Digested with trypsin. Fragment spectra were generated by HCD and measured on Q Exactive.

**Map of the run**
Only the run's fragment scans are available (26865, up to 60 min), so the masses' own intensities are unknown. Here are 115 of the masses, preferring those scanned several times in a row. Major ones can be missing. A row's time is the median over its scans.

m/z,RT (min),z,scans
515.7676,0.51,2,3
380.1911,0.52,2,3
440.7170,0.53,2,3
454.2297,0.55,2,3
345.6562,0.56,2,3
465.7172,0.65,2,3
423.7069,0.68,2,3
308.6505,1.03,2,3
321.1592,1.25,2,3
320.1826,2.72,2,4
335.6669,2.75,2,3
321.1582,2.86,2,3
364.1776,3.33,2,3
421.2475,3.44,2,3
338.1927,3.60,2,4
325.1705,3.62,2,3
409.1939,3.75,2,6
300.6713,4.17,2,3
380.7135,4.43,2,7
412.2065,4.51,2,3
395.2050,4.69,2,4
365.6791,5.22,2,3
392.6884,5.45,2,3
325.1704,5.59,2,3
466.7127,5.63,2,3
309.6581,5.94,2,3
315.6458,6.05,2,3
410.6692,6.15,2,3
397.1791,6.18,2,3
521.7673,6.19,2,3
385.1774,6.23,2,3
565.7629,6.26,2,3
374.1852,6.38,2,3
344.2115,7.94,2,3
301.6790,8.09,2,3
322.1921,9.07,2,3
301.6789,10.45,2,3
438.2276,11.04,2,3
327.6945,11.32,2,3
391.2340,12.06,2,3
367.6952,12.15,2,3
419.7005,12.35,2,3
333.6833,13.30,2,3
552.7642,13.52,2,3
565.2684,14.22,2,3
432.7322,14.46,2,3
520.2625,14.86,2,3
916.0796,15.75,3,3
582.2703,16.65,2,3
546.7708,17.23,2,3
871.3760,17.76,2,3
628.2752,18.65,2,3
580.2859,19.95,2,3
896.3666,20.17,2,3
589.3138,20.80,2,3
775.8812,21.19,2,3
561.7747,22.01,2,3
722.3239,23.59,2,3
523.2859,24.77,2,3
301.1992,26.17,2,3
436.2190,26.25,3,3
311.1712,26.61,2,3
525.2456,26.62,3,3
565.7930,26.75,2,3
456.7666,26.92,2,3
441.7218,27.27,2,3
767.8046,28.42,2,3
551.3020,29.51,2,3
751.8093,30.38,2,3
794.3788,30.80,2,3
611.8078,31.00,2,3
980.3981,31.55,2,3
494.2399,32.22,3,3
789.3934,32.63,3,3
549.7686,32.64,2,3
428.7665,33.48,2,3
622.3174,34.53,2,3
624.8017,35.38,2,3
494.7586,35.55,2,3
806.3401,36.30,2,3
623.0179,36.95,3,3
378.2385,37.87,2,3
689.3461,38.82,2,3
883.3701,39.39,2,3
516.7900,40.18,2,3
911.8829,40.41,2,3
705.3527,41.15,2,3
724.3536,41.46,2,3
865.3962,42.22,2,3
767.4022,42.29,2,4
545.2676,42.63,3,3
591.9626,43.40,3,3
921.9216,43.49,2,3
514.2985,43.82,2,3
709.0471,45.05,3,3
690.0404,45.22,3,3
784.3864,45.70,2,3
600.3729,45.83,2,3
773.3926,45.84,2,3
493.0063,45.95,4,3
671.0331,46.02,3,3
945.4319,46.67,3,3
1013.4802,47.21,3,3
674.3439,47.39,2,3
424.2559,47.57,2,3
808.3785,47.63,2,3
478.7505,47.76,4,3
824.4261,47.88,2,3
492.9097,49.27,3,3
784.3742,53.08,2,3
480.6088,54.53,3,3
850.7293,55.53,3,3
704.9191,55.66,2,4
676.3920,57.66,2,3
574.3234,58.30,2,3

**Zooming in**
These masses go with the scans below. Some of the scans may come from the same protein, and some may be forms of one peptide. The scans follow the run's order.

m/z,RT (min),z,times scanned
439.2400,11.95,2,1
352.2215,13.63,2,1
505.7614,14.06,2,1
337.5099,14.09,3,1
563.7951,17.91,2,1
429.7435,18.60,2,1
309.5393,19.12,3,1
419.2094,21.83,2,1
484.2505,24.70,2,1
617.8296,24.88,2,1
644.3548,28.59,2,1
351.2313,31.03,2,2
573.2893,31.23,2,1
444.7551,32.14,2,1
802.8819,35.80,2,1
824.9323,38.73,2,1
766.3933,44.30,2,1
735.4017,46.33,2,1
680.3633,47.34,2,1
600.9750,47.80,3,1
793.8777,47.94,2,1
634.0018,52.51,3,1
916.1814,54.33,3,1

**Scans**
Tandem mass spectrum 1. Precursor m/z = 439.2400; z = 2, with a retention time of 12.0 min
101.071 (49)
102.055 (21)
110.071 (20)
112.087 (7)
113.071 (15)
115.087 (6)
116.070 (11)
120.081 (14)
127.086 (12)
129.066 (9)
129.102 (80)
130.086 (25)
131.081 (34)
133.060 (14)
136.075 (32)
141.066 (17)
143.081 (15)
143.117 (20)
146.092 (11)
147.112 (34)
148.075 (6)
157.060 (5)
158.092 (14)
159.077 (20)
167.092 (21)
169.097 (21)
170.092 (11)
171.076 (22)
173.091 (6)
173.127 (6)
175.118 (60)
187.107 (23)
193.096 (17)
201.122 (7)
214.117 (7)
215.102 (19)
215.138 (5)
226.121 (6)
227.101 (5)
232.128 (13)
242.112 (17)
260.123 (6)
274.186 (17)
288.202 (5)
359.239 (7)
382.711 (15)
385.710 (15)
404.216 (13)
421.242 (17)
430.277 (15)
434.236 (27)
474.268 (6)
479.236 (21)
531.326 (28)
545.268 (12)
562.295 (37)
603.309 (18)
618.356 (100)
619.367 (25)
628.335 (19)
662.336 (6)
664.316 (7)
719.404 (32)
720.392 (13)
Interpreted peaks:
y1 +R 175.118
y3 +IA 359.239
y4 +A 430.277
y5 +T 531.326
y6 +S 618.356
y7 +T 719.404
b1 +[Carbamidomethyl]-T 159.077
b2 +T 260.123
y1-NH3 158.092
b2-H2O 242.112
a1 131.081
a2 232.128
imm(R-NH3) 112.087
Peptide candidates:
* [Carbamidomethyl]-TTSTAIAR (prob. 90%)

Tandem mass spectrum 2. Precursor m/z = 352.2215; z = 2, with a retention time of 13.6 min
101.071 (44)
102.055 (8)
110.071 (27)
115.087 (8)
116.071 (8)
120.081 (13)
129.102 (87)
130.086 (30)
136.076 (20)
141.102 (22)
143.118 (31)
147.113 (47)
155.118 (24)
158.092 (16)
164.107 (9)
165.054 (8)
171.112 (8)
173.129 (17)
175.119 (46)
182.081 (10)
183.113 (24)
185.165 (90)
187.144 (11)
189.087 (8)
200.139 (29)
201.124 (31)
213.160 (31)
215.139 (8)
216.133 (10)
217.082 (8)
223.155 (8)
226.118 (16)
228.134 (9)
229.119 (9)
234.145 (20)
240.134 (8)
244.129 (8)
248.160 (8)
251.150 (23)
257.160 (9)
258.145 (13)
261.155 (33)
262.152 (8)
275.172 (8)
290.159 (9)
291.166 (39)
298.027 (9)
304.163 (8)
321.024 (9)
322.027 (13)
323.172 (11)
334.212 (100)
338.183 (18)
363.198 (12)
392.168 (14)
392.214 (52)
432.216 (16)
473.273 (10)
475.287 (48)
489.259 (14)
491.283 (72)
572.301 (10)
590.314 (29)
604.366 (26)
Interpreted peaks:
y1 +K 147.113
y2 +S 234.145
y3 +G 291.166
y4 +T 392.214
y5 +V 491.283
y6 +L 604.366
b2 +VL 213.160
y1-H2O 129.102
y1-NH3 130.086
y2-H2O 216.133
y5-H2O 473.273
a2 185.165
int. VTG-H2O 240.134
int. VTG 258.145
Peptide candidates:
* VLVTGSK (prob. 95%)

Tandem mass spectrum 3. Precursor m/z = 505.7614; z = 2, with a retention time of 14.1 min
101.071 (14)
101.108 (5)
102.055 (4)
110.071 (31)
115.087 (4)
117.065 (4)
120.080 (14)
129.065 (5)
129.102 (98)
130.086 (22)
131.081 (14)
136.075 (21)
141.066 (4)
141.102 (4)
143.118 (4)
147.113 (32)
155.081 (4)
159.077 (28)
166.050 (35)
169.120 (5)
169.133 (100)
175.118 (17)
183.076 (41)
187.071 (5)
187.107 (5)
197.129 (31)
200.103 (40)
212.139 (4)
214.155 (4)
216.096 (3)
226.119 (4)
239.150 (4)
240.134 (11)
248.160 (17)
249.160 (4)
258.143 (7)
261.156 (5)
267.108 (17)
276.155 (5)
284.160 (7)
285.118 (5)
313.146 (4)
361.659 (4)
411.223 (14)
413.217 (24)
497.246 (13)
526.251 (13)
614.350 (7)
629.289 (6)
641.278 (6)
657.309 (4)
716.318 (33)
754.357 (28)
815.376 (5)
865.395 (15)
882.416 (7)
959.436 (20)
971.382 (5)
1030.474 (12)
Interpreted peaks:
y1 +K 147.113
y2 +T 248.160
y3 +Y 411.223
y4 +D 526.251
y5 +D 641.278
y6 +I 754.357
y7 +Q 882.416
y1-H2O 129.102
y1-NH3 130.086
y7-NH3 865.395
b2-H2O 239.150
b2-NH3 240.134
a1 101.108
p-NH3++ 497.246
imm(Q) 101.071
imm(Y) 136.075
Peptide candidates:
* KQIDDYTK (prob. 99%)

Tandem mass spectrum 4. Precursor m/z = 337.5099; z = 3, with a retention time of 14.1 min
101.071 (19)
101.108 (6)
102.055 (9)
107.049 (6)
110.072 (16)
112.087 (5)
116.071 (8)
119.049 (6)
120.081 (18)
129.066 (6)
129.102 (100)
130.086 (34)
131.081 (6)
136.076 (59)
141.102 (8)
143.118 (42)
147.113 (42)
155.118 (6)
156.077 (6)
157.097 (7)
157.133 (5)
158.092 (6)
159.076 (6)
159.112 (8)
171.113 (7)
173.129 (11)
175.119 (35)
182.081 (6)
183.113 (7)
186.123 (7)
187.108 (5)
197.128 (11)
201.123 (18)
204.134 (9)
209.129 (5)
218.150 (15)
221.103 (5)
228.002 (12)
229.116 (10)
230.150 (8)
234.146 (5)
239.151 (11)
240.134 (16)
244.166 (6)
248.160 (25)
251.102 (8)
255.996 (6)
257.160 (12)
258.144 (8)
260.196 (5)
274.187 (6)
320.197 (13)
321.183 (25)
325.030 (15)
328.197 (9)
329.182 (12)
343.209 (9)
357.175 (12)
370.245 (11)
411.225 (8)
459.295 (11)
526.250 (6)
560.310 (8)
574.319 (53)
The same neutral mass as scan 3, at another charge and at about the same time. The peaks in common include that scan's y1, y2, y3 and y4.
Interpreted peaks:
y1 +K 147.113
y2 +T 248.160
y3 +Y 411.225
y4 +D 526.250
b2 +KQ 257.160
b3 +I 370.245
y1-H2O 129.102
y1-NH3 130.086
y2-H2O 230.150
y2-NH3++ 116.071
b2-H2O 239.151
b2-NH3 240.134
b2-H2O++ 120.081
a1 101.108
int. QID 357.175
imm(Q) 101.071
imm(Y) 136.076
Peptide candidates:
* KQIDDYTK (prob. 99%)

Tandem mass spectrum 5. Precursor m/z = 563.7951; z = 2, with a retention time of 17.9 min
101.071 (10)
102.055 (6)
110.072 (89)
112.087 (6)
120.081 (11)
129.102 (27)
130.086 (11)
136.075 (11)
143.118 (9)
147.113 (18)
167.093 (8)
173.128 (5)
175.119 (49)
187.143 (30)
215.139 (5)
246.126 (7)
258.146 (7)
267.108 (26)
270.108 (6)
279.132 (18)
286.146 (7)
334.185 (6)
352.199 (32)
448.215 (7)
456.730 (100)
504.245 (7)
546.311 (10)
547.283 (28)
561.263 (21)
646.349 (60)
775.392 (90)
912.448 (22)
Interpreted peaks:
y1 +R 175.119
y4 +SGE 448.215
y5 +V 547.283
y6 +V 646.349
y7 +E 775.392
y8 +H 912.448
y8++ 456.730
b2 +TL 215.139
b3 +H 352.199
b3-H2O 334.185
a2 187.143
int. HE 267.108
imm(E) 102.055
imm(H) 110.072
imm(R-NH3) 112.087
Peptide candidates:
* TLHEVVSGER (prob. 99%)

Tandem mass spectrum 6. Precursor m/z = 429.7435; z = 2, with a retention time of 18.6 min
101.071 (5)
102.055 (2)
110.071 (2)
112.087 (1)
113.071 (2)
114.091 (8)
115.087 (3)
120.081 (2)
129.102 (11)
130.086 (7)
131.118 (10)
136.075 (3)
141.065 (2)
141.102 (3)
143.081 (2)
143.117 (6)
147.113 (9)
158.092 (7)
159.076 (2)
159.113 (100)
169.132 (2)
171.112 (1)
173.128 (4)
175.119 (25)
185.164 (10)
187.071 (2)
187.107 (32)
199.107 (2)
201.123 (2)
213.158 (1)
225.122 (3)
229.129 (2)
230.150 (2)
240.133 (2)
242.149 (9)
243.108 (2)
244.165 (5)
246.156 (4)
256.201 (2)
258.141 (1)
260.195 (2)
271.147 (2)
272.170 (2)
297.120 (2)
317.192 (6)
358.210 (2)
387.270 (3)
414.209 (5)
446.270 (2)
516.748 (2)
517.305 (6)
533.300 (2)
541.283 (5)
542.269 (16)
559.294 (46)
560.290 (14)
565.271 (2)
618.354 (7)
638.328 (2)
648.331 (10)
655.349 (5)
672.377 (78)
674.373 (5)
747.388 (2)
Interpreted peaks:
y1 +R 175.119
y2 +A 246.156
y3 +A 317.192
y5 +QN 559.294
y6 +L 672.377
b2 +SV 187.107
y1-NH3 158.092
y2-NH3 229.129
y4-NH3 414.209
y5-NH3 542.269
y6-NH3 655.349
a2 159.113
int. AA-CO 115.087
int. AA 143.081
int. VL-CO 185.164
int. VL 213.158
int. LQ 242.149
int. QN 243.108
imm(Q) 101.071
imm(R-NH3) 112.087
Peptide candidates:
* SVLQNAAR (prob. 98%)

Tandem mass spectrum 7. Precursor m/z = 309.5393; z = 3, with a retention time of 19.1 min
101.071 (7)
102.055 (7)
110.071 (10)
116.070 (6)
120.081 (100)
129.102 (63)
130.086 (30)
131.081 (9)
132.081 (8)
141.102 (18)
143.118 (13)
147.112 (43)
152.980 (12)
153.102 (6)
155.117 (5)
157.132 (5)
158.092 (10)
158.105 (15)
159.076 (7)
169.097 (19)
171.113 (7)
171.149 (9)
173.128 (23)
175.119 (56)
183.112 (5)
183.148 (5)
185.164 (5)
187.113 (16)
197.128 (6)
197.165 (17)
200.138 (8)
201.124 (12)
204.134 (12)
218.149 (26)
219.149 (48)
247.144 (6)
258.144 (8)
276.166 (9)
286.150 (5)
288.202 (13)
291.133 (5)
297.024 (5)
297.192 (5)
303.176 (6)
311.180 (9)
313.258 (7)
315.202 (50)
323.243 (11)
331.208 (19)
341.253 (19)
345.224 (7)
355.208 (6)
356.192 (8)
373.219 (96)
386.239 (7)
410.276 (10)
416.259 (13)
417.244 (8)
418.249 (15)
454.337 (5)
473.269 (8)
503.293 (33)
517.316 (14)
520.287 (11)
Interpreted peaks:
y1 +K 147.112
y2 +A 218.149
y3 +P 315.202
y3++ 158.105
y4 +A 386.239
y5 +S 473.269
b3 +KVI 341.253
b4 +I 454.337
y1-H2O 129.102
y1-NH3 130.086
y2-H2O 200.138
y2-NH3 201.124
y3-H2O 297.192
b3-H2O 323.243
a3 313.258
Peptide candidates:
* KVIISAPAK (prob. 99%)

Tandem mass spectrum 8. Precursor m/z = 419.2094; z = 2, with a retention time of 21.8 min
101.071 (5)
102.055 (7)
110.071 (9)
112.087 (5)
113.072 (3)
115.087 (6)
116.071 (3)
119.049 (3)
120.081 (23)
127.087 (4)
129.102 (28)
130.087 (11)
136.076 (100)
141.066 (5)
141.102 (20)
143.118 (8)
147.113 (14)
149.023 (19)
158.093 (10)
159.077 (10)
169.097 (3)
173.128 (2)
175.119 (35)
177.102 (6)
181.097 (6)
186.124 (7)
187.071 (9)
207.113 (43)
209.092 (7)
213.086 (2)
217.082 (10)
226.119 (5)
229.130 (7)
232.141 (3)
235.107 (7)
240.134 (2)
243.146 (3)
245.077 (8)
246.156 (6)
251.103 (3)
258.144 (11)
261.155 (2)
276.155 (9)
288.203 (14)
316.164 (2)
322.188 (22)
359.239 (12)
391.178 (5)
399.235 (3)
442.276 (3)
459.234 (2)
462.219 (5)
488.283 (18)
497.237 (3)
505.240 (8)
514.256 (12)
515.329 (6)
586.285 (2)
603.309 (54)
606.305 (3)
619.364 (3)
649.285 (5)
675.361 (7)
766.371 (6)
Interpreted peaks:
y1 +R 175.119
y2 +A 246.156
y3 +I 359.239
y4 +E 488.283
y5 +D 603.309
y6 +Y 766.371
b2 +AY 235.107
y1-NH3 158.093
y2-NH3 229.130
y5-NH3 586.285
a2 207.113
int. DE-CO 217.082
int. DE 245.077
imm(E) 102.055
imm(R-NH3) 112.087
imm(Y) 136.076
Peptide candidates:
* AYDEIAR (prob. 99%)

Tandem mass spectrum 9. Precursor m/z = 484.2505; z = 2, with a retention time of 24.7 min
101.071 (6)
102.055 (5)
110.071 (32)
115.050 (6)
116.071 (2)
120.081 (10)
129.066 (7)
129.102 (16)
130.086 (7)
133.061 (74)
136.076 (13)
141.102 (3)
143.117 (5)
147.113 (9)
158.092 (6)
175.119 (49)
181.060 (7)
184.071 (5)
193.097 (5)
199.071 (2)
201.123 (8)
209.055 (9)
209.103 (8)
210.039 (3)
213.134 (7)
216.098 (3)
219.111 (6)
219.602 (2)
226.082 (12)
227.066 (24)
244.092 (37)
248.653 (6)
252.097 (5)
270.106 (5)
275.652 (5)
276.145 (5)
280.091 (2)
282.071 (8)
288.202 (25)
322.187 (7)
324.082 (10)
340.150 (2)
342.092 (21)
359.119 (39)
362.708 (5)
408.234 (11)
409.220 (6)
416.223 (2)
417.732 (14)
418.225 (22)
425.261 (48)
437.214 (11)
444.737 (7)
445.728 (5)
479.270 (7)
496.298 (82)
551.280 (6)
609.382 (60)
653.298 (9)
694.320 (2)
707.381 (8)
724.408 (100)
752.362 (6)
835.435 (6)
Interpreted peaks:
y1 +R 175.119
y2 +L 288.202
y3 +H 425.261
y4 +A 496.298
y4++ 248.653
y5 +L 609.382
y6 +D 724.408
y6++ 362.708
b2 +DQ 244.092
b3 +D 359.119
y1-NH3 158.092
y3-NH3 408.234
y4-NH3 479.270
y6-NH3 707.381
y7-NH3 835.435
y7-H2O++ 417.732
y7-NH3++ 418.225
b2-H2O 226.082
b2-NH3 227.066
b3-NH3 342.092
a2 216.098
int. AH 209.103
int. LAH 322.187
int. DLAH 437.214
imm(Q) 101.071
imm(H) 110.071
Peptide candidates:
* DQDLAHLR (prob. 99%)

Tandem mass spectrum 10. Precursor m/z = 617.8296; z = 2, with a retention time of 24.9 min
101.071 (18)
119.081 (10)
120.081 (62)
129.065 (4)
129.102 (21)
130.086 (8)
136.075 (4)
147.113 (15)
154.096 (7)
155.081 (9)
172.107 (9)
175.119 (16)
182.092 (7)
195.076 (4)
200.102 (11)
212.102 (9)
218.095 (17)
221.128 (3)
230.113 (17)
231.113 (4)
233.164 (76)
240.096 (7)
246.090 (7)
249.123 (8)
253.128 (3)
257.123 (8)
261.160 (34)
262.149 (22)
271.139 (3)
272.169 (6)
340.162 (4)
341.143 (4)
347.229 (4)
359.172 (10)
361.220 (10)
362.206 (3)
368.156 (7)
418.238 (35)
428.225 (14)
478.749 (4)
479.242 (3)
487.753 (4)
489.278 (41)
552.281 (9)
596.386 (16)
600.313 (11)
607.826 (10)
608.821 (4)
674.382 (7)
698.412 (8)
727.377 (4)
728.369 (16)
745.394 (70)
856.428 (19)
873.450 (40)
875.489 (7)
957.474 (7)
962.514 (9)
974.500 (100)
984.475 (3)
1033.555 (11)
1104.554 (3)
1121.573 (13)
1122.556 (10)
Interpreted peaks:
y1 +R 175.119
y2 +S 262.149
y3 +V 361.220
y4 +G 418.238
y5 +A 489.278
y7 +QQ 745.394
y8 +Q 873.450
y9 +T 974.500
y9++ 487.753
y10 +F 1121.573
b2 +IF 261.160
b3 +T 362.206
y7-H2O 727.377
y8-H2O++ 428.225
y9-NH3 957.474
y9-H2O++ 478.749
y9-NH3++ 479.242
y10-NH3 1104.554
y10-H2O++ 552.281
b5-H2O 600.313
b6-H2O 728.369
b8-H2O 856.428
a2 233.164
p-H2O++ 608.821
int. AG 129.065
int. QA-CO 172.107
int. QA 200.102
int. TQ-H2O 212.102
int. FT-CO 221.128
int. TQ 230.113
int. FT-H2O 231.113
int. FT 249.123
int. QQ 257.123
imm(Q) 101.071
imm(F) 120.081
Peptide candidates:
* IFTQQQAGVSR (prob. 99%)

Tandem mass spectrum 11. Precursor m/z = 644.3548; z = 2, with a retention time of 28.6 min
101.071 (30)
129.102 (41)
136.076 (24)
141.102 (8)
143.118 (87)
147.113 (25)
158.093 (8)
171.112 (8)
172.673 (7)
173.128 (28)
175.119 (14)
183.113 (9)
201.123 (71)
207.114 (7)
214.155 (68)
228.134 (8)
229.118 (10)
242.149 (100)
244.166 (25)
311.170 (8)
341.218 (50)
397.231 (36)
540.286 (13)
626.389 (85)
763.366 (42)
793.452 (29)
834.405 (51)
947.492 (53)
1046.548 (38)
Interpreted peaks:
y1 +R 175.119
y8 763.366
y9 +A 834.405
y10 +I 947.492
y11 +V 1046.548
b1 +[Carbamidomethyl]-I 171.112
b2 +A 242.149
b3 +V 341.218
y1-NH3 158.093
b9-H2O 793.452
a1 143.118
a2 214.155
Peptide candidates:
* [Carbamidomethyl]-IAVIAGTGANSTR (prob. 85%)
* anything else (prob. 15%)

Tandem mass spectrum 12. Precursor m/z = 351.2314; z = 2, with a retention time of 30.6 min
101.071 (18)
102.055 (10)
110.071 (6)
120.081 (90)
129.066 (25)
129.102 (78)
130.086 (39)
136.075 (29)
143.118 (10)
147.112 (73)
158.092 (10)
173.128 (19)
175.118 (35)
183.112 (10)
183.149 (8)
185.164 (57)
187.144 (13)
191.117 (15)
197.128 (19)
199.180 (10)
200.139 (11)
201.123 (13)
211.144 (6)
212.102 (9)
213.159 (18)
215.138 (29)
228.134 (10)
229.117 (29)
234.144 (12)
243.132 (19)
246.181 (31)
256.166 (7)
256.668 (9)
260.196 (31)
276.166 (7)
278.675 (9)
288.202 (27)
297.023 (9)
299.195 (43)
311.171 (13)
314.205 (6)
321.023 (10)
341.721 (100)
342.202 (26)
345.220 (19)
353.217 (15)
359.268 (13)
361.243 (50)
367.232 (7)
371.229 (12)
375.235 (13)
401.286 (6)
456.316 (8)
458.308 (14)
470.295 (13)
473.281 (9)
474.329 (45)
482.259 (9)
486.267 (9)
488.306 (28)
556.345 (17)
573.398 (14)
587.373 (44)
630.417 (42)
Interpreted peaks:
y1 +K 147.112
y2 +L 260.196
y3 +T 361.243
y4 +I 474.329
y5 +V 573.398
y6 +G 630.417
b2 +AG 129.066
b3 +V 228.134
y1-H2O 129.102
y1-NH3 130.086
y4-H2O 456.316
a2 101.071
a3 200.139
int. VIT 314.205
int. GVIT 371.229
Peptide candidates:
* AGVITLK (prob. 99%)

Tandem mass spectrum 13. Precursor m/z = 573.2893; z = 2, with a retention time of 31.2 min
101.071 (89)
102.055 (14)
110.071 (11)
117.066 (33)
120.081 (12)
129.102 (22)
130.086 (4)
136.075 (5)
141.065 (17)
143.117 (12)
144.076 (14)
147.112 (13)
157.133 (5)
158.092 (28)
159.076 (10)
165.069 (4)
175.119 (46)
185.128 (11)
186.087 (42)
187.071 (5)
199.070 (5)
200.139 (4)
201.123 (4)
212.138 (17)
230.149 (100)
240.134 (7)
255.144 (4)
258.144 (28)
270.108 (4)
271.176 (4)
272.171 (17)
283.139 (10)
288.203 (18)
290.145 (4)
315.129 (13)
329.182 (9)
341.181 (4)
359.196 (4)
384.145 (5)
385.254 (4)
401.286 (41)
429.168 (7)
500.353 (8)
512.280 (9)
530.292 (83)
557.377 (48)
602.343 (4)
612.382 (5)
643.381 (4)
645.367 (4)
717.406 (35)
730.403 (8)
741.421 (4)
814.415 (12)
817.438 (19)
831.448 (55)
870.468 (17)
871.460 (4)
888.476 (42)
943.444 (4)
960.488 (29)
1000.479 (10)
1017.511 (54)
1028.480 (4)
Interpreted peaks:
y1 +R 175.119
y2 +L 288.203
y3 +L 401.286
y4 +V 500.353
y5 +G 557.377
y6 +C[Carbamidomethyl] 717.406
y7 +N 831.448
y8 +E 960.488
y9 +G 1017.511
b2 +[Carbamidomethyl]-AG 186.087
b3 +E 315.129
b4 +N 429.168
y2-NH3 271.176
y7-NH3 814.415
y9-NH3 1000.479
a1 101.071
a2 158.092
int. GE-CO 159.076
int. GE 187.071
imm(E) 102.055
Peptide candidates:
* [Carbamidomethyl]-AGENC[Carbamidomethyl]GVLLR (prob. 90%)

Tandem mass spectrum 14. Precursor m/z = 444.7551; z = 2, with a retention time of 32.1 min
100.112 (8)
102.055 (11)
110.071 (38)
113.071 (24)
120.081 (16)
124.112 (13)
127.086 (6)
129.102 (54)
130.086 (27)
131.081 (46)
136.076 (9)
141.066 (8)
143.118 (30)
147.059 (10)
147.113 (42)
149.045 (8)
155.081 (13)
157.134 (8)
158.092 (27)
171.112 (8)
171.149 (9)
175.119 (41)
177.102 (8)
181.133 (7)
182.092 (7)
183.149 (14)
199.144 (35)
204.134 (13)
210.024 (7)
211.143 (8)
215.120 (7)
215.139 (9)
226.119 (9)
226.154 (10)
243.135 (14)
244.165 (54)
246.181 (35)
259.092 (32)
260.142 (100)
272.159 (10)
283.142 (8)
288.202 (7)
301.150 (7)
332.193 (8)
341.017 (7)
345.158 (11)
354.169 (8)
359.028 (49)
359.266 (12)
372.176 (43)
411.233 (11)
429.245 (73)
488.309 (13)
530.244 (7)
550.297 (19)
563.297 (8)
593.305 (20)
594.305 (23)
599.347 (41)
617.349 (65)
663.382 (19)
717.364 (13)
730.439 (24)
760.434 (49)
Interpreted peaks:
y1 +K 147.113
y2 +V 246.181
y3 +I 359.266
y4 +E 488.309
y5 +E 617.349
y6 +L 730.439
b2 +[Carbamidomethyl]-TL 272.159
b4 +EE 530.244
y1-H2O 129.102
y1-NH3 130.086
y5-H2O 599.347
a1 131.081
a2 244.165
int. LEE 372.176
imm(E) 102.055
Peptide candidates:
* [Carbamidomethyl]-TLEEIVK (prob. 85%)
* anything else (prob. 15%)

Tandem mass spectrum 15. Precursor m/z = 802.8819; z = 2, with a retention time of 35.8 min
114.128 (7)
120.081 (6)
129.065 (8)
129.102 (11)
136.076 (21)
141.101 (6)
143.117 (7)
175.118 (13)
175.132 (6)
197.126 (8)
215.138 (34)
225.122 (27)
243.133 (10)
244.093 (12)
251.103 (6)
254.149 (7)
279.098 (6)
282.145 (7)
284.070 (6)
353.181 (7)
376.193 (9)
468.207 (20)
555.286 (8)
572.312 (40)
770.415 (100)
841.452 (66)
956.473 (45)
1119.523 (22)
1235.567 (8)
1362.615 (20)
Interpreted peaks:
y1 +R 175.118
y3 +SN 376.193
y5 +PV 572.312
y7 +PT 770.415
y8 +A 841.452
y9 +D 956.473
y13 1362.615
b2 +EL 243.133
y5-NH3 555.286
b2-H2O 225.122
b3-H2O 282.145
b4-H2O 353.181
b5-H2O 468.207
a2 215.138
int. GA 129.065
int. PV 197.126
int. GAD 244.093
int. DY-CO 251.103
int. DY 279.098
imm(Y) 136.076
Peptide candidates:
* ELGADYDAPTPVSNR (prob. 99%)

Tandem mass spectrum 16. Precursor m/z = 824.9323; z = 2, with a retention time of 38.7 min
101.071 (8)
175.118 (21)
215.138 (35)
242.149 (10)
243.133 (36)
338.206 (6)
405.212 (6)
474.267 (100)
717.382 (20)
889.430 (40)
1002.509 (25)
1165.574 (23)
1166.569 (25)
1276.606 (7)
Interpreted peaks:
y1 +R 175.118
y4 +PTT 474.267
y6 +KD 717.382
y8 +GD 889.430
y9 +I 1002.509
y10 +Y 1165.574
b2 +EI 243.133
y11-NH3 1276.606
b3-H2O 338.206
a2 215.138
int. IQ 242.149
int. IQY 405.212
imm(Q) 101.071
y10 13C 1166.569
Peptide candidates:
* EIIQYIGDKDPTTR (prob. 99%)

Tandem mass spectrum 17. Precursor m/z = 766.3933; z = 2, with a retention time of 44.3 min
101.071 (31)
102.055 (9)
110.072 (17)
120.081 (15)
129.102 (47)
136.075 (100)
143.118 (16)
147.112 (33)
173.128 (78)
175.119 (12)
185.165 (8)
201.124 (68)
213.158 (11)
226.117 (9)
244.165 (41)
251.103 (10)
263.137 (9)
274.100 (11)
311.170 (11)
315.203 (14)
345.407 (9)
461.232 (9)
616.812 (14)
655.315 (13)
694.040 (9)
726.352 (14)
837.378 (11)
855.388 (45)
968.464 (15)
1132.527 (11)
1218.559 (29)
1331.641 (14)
Interpreted peaks:
y1 +K 147.112
y5 461.232
y7 +GH 655.315
y8 +A 726.352
y9 +E 855.388
y10 +I 968.464
y12 +SY 1218.559
y13 +L 1331.641
b2 +TV 201.124
y1-H2O 129.102
y9-H2O 837.378
a2 173.128
int. VL-CO 185.165
int. VL 213.158
int. SY 251.103
imm(E) 102.055
imm(H) 110.072
imm(Y) 136.075
Peptide candidates:
* TVLSYIEAGHADGAK (prob. 99%)

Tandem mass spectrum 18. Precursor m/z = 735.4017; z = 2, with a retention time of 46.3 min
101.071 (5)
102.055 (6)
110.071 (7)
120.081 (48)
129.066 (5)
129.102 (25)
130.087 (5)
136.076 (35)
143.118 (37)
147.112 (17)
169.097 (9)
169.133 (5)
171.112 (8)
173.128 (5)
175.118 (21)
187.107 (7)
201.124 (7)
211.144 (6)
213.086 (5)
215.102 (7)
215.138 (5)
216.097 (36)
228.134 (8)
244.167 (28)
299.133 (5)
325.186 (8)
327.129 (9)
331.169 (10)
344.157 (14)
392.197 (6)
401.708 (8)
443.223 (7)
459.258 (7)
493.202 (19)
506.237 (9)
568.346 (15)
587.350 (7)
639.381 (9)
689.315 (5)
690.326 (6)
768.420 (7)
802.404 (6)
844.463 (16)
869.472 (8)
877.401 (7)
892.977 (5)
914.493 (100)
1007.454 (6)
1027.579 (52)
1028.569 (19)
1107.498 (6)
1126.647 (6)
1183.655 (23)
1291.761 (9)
Interpreted peaks:
y1 +R 175.118
y5 587.350
y8 +PTE 914.493
y9 +L 1027.579
y10 +V 1126.647
y11 +G 1183.655
b2 +TN 216.097
b4 +AG 344.157
b5 +V 443.223
b4-NH3 327.129
int. AGV 228.134
imm(E) 102.055
Peptide candidates:
* TNAGVLPTEAVIER (prob. 99%)

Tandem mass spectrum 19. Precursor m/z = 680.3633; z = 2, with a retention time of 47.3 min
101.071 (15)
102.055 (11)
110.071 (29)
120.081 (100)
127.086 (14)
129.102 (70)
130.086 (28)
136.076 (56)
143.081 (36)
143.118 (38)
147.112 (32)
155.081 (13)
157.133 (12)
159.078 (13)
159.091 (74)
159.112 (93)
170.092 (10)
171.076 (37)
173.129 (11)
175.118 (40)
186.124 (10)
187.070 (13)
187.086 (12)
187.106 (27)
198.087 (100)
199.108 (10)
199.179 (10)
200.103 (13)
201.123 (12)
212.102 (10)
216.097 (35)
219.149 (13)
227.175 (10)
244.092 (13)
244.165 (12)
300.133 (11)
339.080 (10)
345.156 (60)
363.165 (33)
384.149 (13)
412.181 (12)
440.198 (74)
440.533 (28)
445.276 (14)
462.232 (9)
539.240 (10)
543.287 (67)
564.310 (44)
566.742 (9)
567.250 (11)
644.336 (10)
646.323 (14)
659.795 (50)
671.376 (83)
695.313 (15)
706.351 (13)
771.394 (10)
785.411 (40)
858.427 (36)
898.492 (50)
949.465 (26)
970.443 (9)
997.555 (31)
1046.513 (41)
Interpreted peaks:
y1 +K 147.112
y4 +GQI 445.276
y6 +PE 671.376
y7 +N 785.411
y8 +I 898.492
y9 +V 997.555
b2 +[Carbamidomethyl]-GT 216.097
b3 +F 363.165
b4 +V 462.232
y1-H2O 129.102
y1-NH3 130.086
y10-NH3++ 564.310
b2-H2O 198.087
b3-H2O 345.156
int. PEGQ 412.181
imm(Q) 101.071
imm(E) 102.055
imm(F) 120.081
Peptide candidates:
* [Carbamidomethyl]-GTFVINPEGQIK (prob. 65%)
* anything else (prob. 35%)

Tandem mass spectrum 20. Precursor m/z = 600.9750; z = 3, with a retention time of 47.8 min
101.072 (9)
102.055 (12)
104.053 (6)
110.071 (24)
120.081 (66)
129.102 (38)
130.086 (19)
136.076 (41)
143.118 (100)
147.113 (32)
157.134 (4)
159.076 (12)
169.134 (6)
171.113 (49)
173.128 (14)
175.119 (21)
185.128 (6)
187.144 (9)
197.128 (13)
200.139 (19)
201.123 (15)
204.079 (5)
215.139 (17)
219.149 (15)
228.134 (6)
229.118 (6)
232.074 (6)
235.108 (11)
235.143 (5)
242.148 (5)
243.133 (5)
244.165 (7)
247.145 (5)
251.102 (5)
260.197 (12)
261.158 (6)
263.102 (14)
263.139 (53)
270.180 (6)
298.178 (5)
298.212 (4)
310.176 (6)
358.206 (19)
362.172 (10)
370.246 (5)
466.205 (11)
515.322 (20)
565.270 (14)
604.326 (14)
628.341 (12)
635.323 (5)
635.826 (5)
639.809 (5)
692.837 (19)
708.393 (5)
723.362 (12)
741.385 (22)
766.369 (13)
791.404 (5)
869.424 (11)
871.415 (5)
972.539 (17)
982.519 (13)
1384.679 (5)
Interpreted peaks:
y1 +K 147.113
y2 +L 260.197
y5 +TDQ 604.326
y6 +H 741.385
y8 +LQ 982.519
y11++ +ASE 635.323
y12 +D 1384.679
y12++ 692.837
y13++ +F 766.369
b2 +AV 171.113
b3 +V 270.180
y1-H2O 129.102
y1-NH3 130.086
y3-H2O 370.246
a2 143.118
int. AS 159.076
int. EL-CO 215.139
int. VF-CO 219.149
int. FD-CO 235.108
int. LQ 242.148
int. EL 243.133
int. VF 247.145
int. FD 263.102
int. VFD 362.172
imm(Q) 101.072
imm(E) 102.055
imm(H) 110.071
imm(F) 120.081
y11++ 13C 635.826
Peptide candidates:
* AVVFDASELQHTDQLK (prob. 99%)

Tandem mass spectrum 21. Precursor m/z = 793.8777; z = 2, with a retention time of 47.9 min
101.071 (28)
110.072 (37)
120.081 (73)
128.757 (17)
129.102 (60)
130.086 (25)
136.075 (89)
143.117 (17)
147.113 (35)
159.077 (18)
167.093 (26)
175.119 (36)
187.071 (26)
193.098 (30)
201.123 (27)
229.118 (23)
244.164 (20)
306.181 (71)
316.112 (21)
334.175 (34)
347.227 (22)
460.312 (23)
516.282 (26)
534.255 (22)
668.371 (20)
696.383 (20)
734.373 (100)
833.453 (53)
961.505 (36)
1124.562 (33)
Interpreted peaks:
y1 +R 175.119
y6 534.255
y8 +SL 734.373
y9 +V 833.453
y10 +Q 961.505
y11 +Y 1124.562
b2 +GE 187.071
b3 +E 316.112
a2 159.077
int. SL 201.123
imm(Q) 101.071
imm(F) 120.081
imm(Y) 136.075
Peptide candidates:
* GEEFYQVSLGGSASR (prob. 99%)

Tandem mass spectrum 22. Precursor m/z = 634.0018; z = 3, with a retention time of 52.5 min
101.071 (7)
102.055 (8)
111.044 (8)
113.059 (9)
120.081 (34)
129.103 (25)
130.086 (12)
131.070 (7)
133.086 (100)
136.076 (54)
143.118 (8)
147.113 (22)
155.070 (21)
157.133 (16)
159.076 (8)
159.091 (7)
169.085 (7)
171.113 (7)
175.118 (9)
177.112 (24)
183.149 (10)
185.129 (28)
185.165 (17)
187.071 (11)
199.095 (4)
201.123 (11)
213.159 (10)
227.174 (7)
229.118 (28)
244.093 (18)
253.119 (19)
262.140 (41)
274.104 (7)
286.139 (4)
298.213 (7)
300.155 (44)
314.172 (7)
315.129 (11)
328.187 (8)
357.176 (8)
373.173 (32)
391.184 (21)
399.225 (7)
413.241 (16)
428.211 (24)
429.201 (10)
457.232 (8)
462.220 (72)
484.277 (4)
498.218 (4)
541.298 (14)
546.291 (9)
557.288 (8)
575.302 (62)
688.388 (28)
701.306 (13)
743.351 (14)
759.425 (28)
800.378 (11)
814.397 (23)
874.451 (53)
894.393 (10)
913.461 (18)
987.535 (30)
Interpreted peaks:
y1 +K 147.113
y2 +D 262.140
y3 +E 391.184
y4 +A 462.220
y5 +I 575.302
y6 +I 688.388
y7 +A 759.425
y8 +D 874.451
y9 +L 987.535
b2 +IA 185.129
b3 +D 300.155
b4 +Q 428.211
b5 +I 541.298
b7 +SD 743.351
b8 +A 814.397
b9 +V 913.461
y1-H2O 129.103
y1-NH3 130.086
y3-H2O 373.173
y5-H2O 557.288
a2 157.133
int. AV-CO 143.118
int. AD-CO 159.076
int. AV 171.113
int. VL-CO 185.165
int. AD 187.071
int. IS 201.123
int. VL 213.159
int. II 227.174
int. LD 229.118
int. DQ 244.093
int. SDA 274.104
int. DAV 286.139
int. AII 298.213
int. IAE 314.172
int. ADQ 315.129
int. VLD 328.187
int. DQI 357.176
int. DAVL 399.225
int. LDAI 413.241
int. IAED 429.201
imm(Q) 101.071
imm(E) 102.055
Peptide candidates:
* IADQISDAVLDAIIAEDK (prob. 99%)

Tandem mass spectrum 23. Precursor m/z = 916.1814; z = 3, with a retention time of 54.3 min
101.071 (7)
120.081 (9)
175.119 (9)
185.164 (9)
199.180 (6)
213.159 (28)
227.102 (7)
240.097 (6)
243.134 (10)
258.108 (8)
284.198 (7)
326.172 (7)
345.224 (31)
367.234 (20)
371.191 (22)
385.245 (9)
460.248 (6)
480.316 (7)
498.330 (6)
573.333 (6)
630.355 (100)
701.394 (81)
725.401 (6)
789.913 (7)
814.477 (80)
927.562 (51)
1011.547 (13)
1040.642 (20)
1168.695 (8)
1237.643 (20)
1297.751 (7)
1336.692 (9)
Interpreted peaks:
y1 +R 175.119
y3 +VA 345.224
y4 +D 460.248
y5 +L 573.333
y6 +G 630.355
y7 +A 701.394
y8 +L 814.477
y9 +I 927.562
y10 +L 1040.642
y11 +Q 1168.695
y12 +E 1297.751
b2 +IV 213.159
b3 +A 284.198
b4 +T 385.245
b5 +L 498.330
b11 1011.547
b13 +PE 1237.643
b14 +V 1336.692
b4-H2O 367.234
b5-H2O 480.316
a2 185.164
int. PE 227.102
int. EQ-H2O 240.097
int. LE 243.134
int. EQ 258.108
int. PEV 326.172
int. LEQ 371.191
imm(Q) 101.071
Peptide candidates:
* IVATLGPASNSPEVLEQLILAGLDVAR (prob. 99%)

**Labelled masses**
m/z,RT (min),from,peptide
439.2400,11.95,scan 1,[Carbamidomethyl]-TTSTAIAR
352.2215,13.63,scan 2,VLVTGSK
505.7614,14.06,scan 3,KQIDDYTK
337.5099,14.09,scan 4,KQIDDYTK
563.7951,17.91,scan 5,TLHEVVSGER
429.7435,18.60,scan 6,SVLQNAAR
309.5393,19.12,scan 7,KVIISAPAK
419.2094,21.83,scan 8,AYDEIAR
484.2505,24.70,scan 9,DQDLAHLR
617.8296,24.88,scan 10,IFTQQQAGVSR
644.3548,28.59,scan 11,[Carbamidomethyl]-IAVIAGTGANSTR
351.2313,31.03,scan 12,AGVITLK
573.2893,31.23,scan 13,[Carbamidomethyl]-AGENC[Carbamidomethyl]GVLLR
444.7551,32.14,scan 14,[Carbamidomethyl]-TLEEIVK
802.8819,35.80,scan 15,ELGADYDAPTPVSNR
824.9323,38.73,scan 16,EIIQYIGDKDPTTR
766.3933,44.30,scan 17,TVLSYIEAGHADGAK
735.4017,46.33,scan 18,TNAGVLPTEAVIER
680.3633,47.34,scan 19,[Carbamidomethyl]-GTFVINPEGQIK (uncertain)
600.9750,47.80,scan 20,AVVFDASELQHTDQLK
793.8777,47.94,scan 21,GEEFYQVSLGGSASR
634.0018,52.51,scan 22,IADQISDAVLDAIIAEDK
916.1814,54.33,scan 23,IVATLGPASNSPEVLEQLILAGLDVAR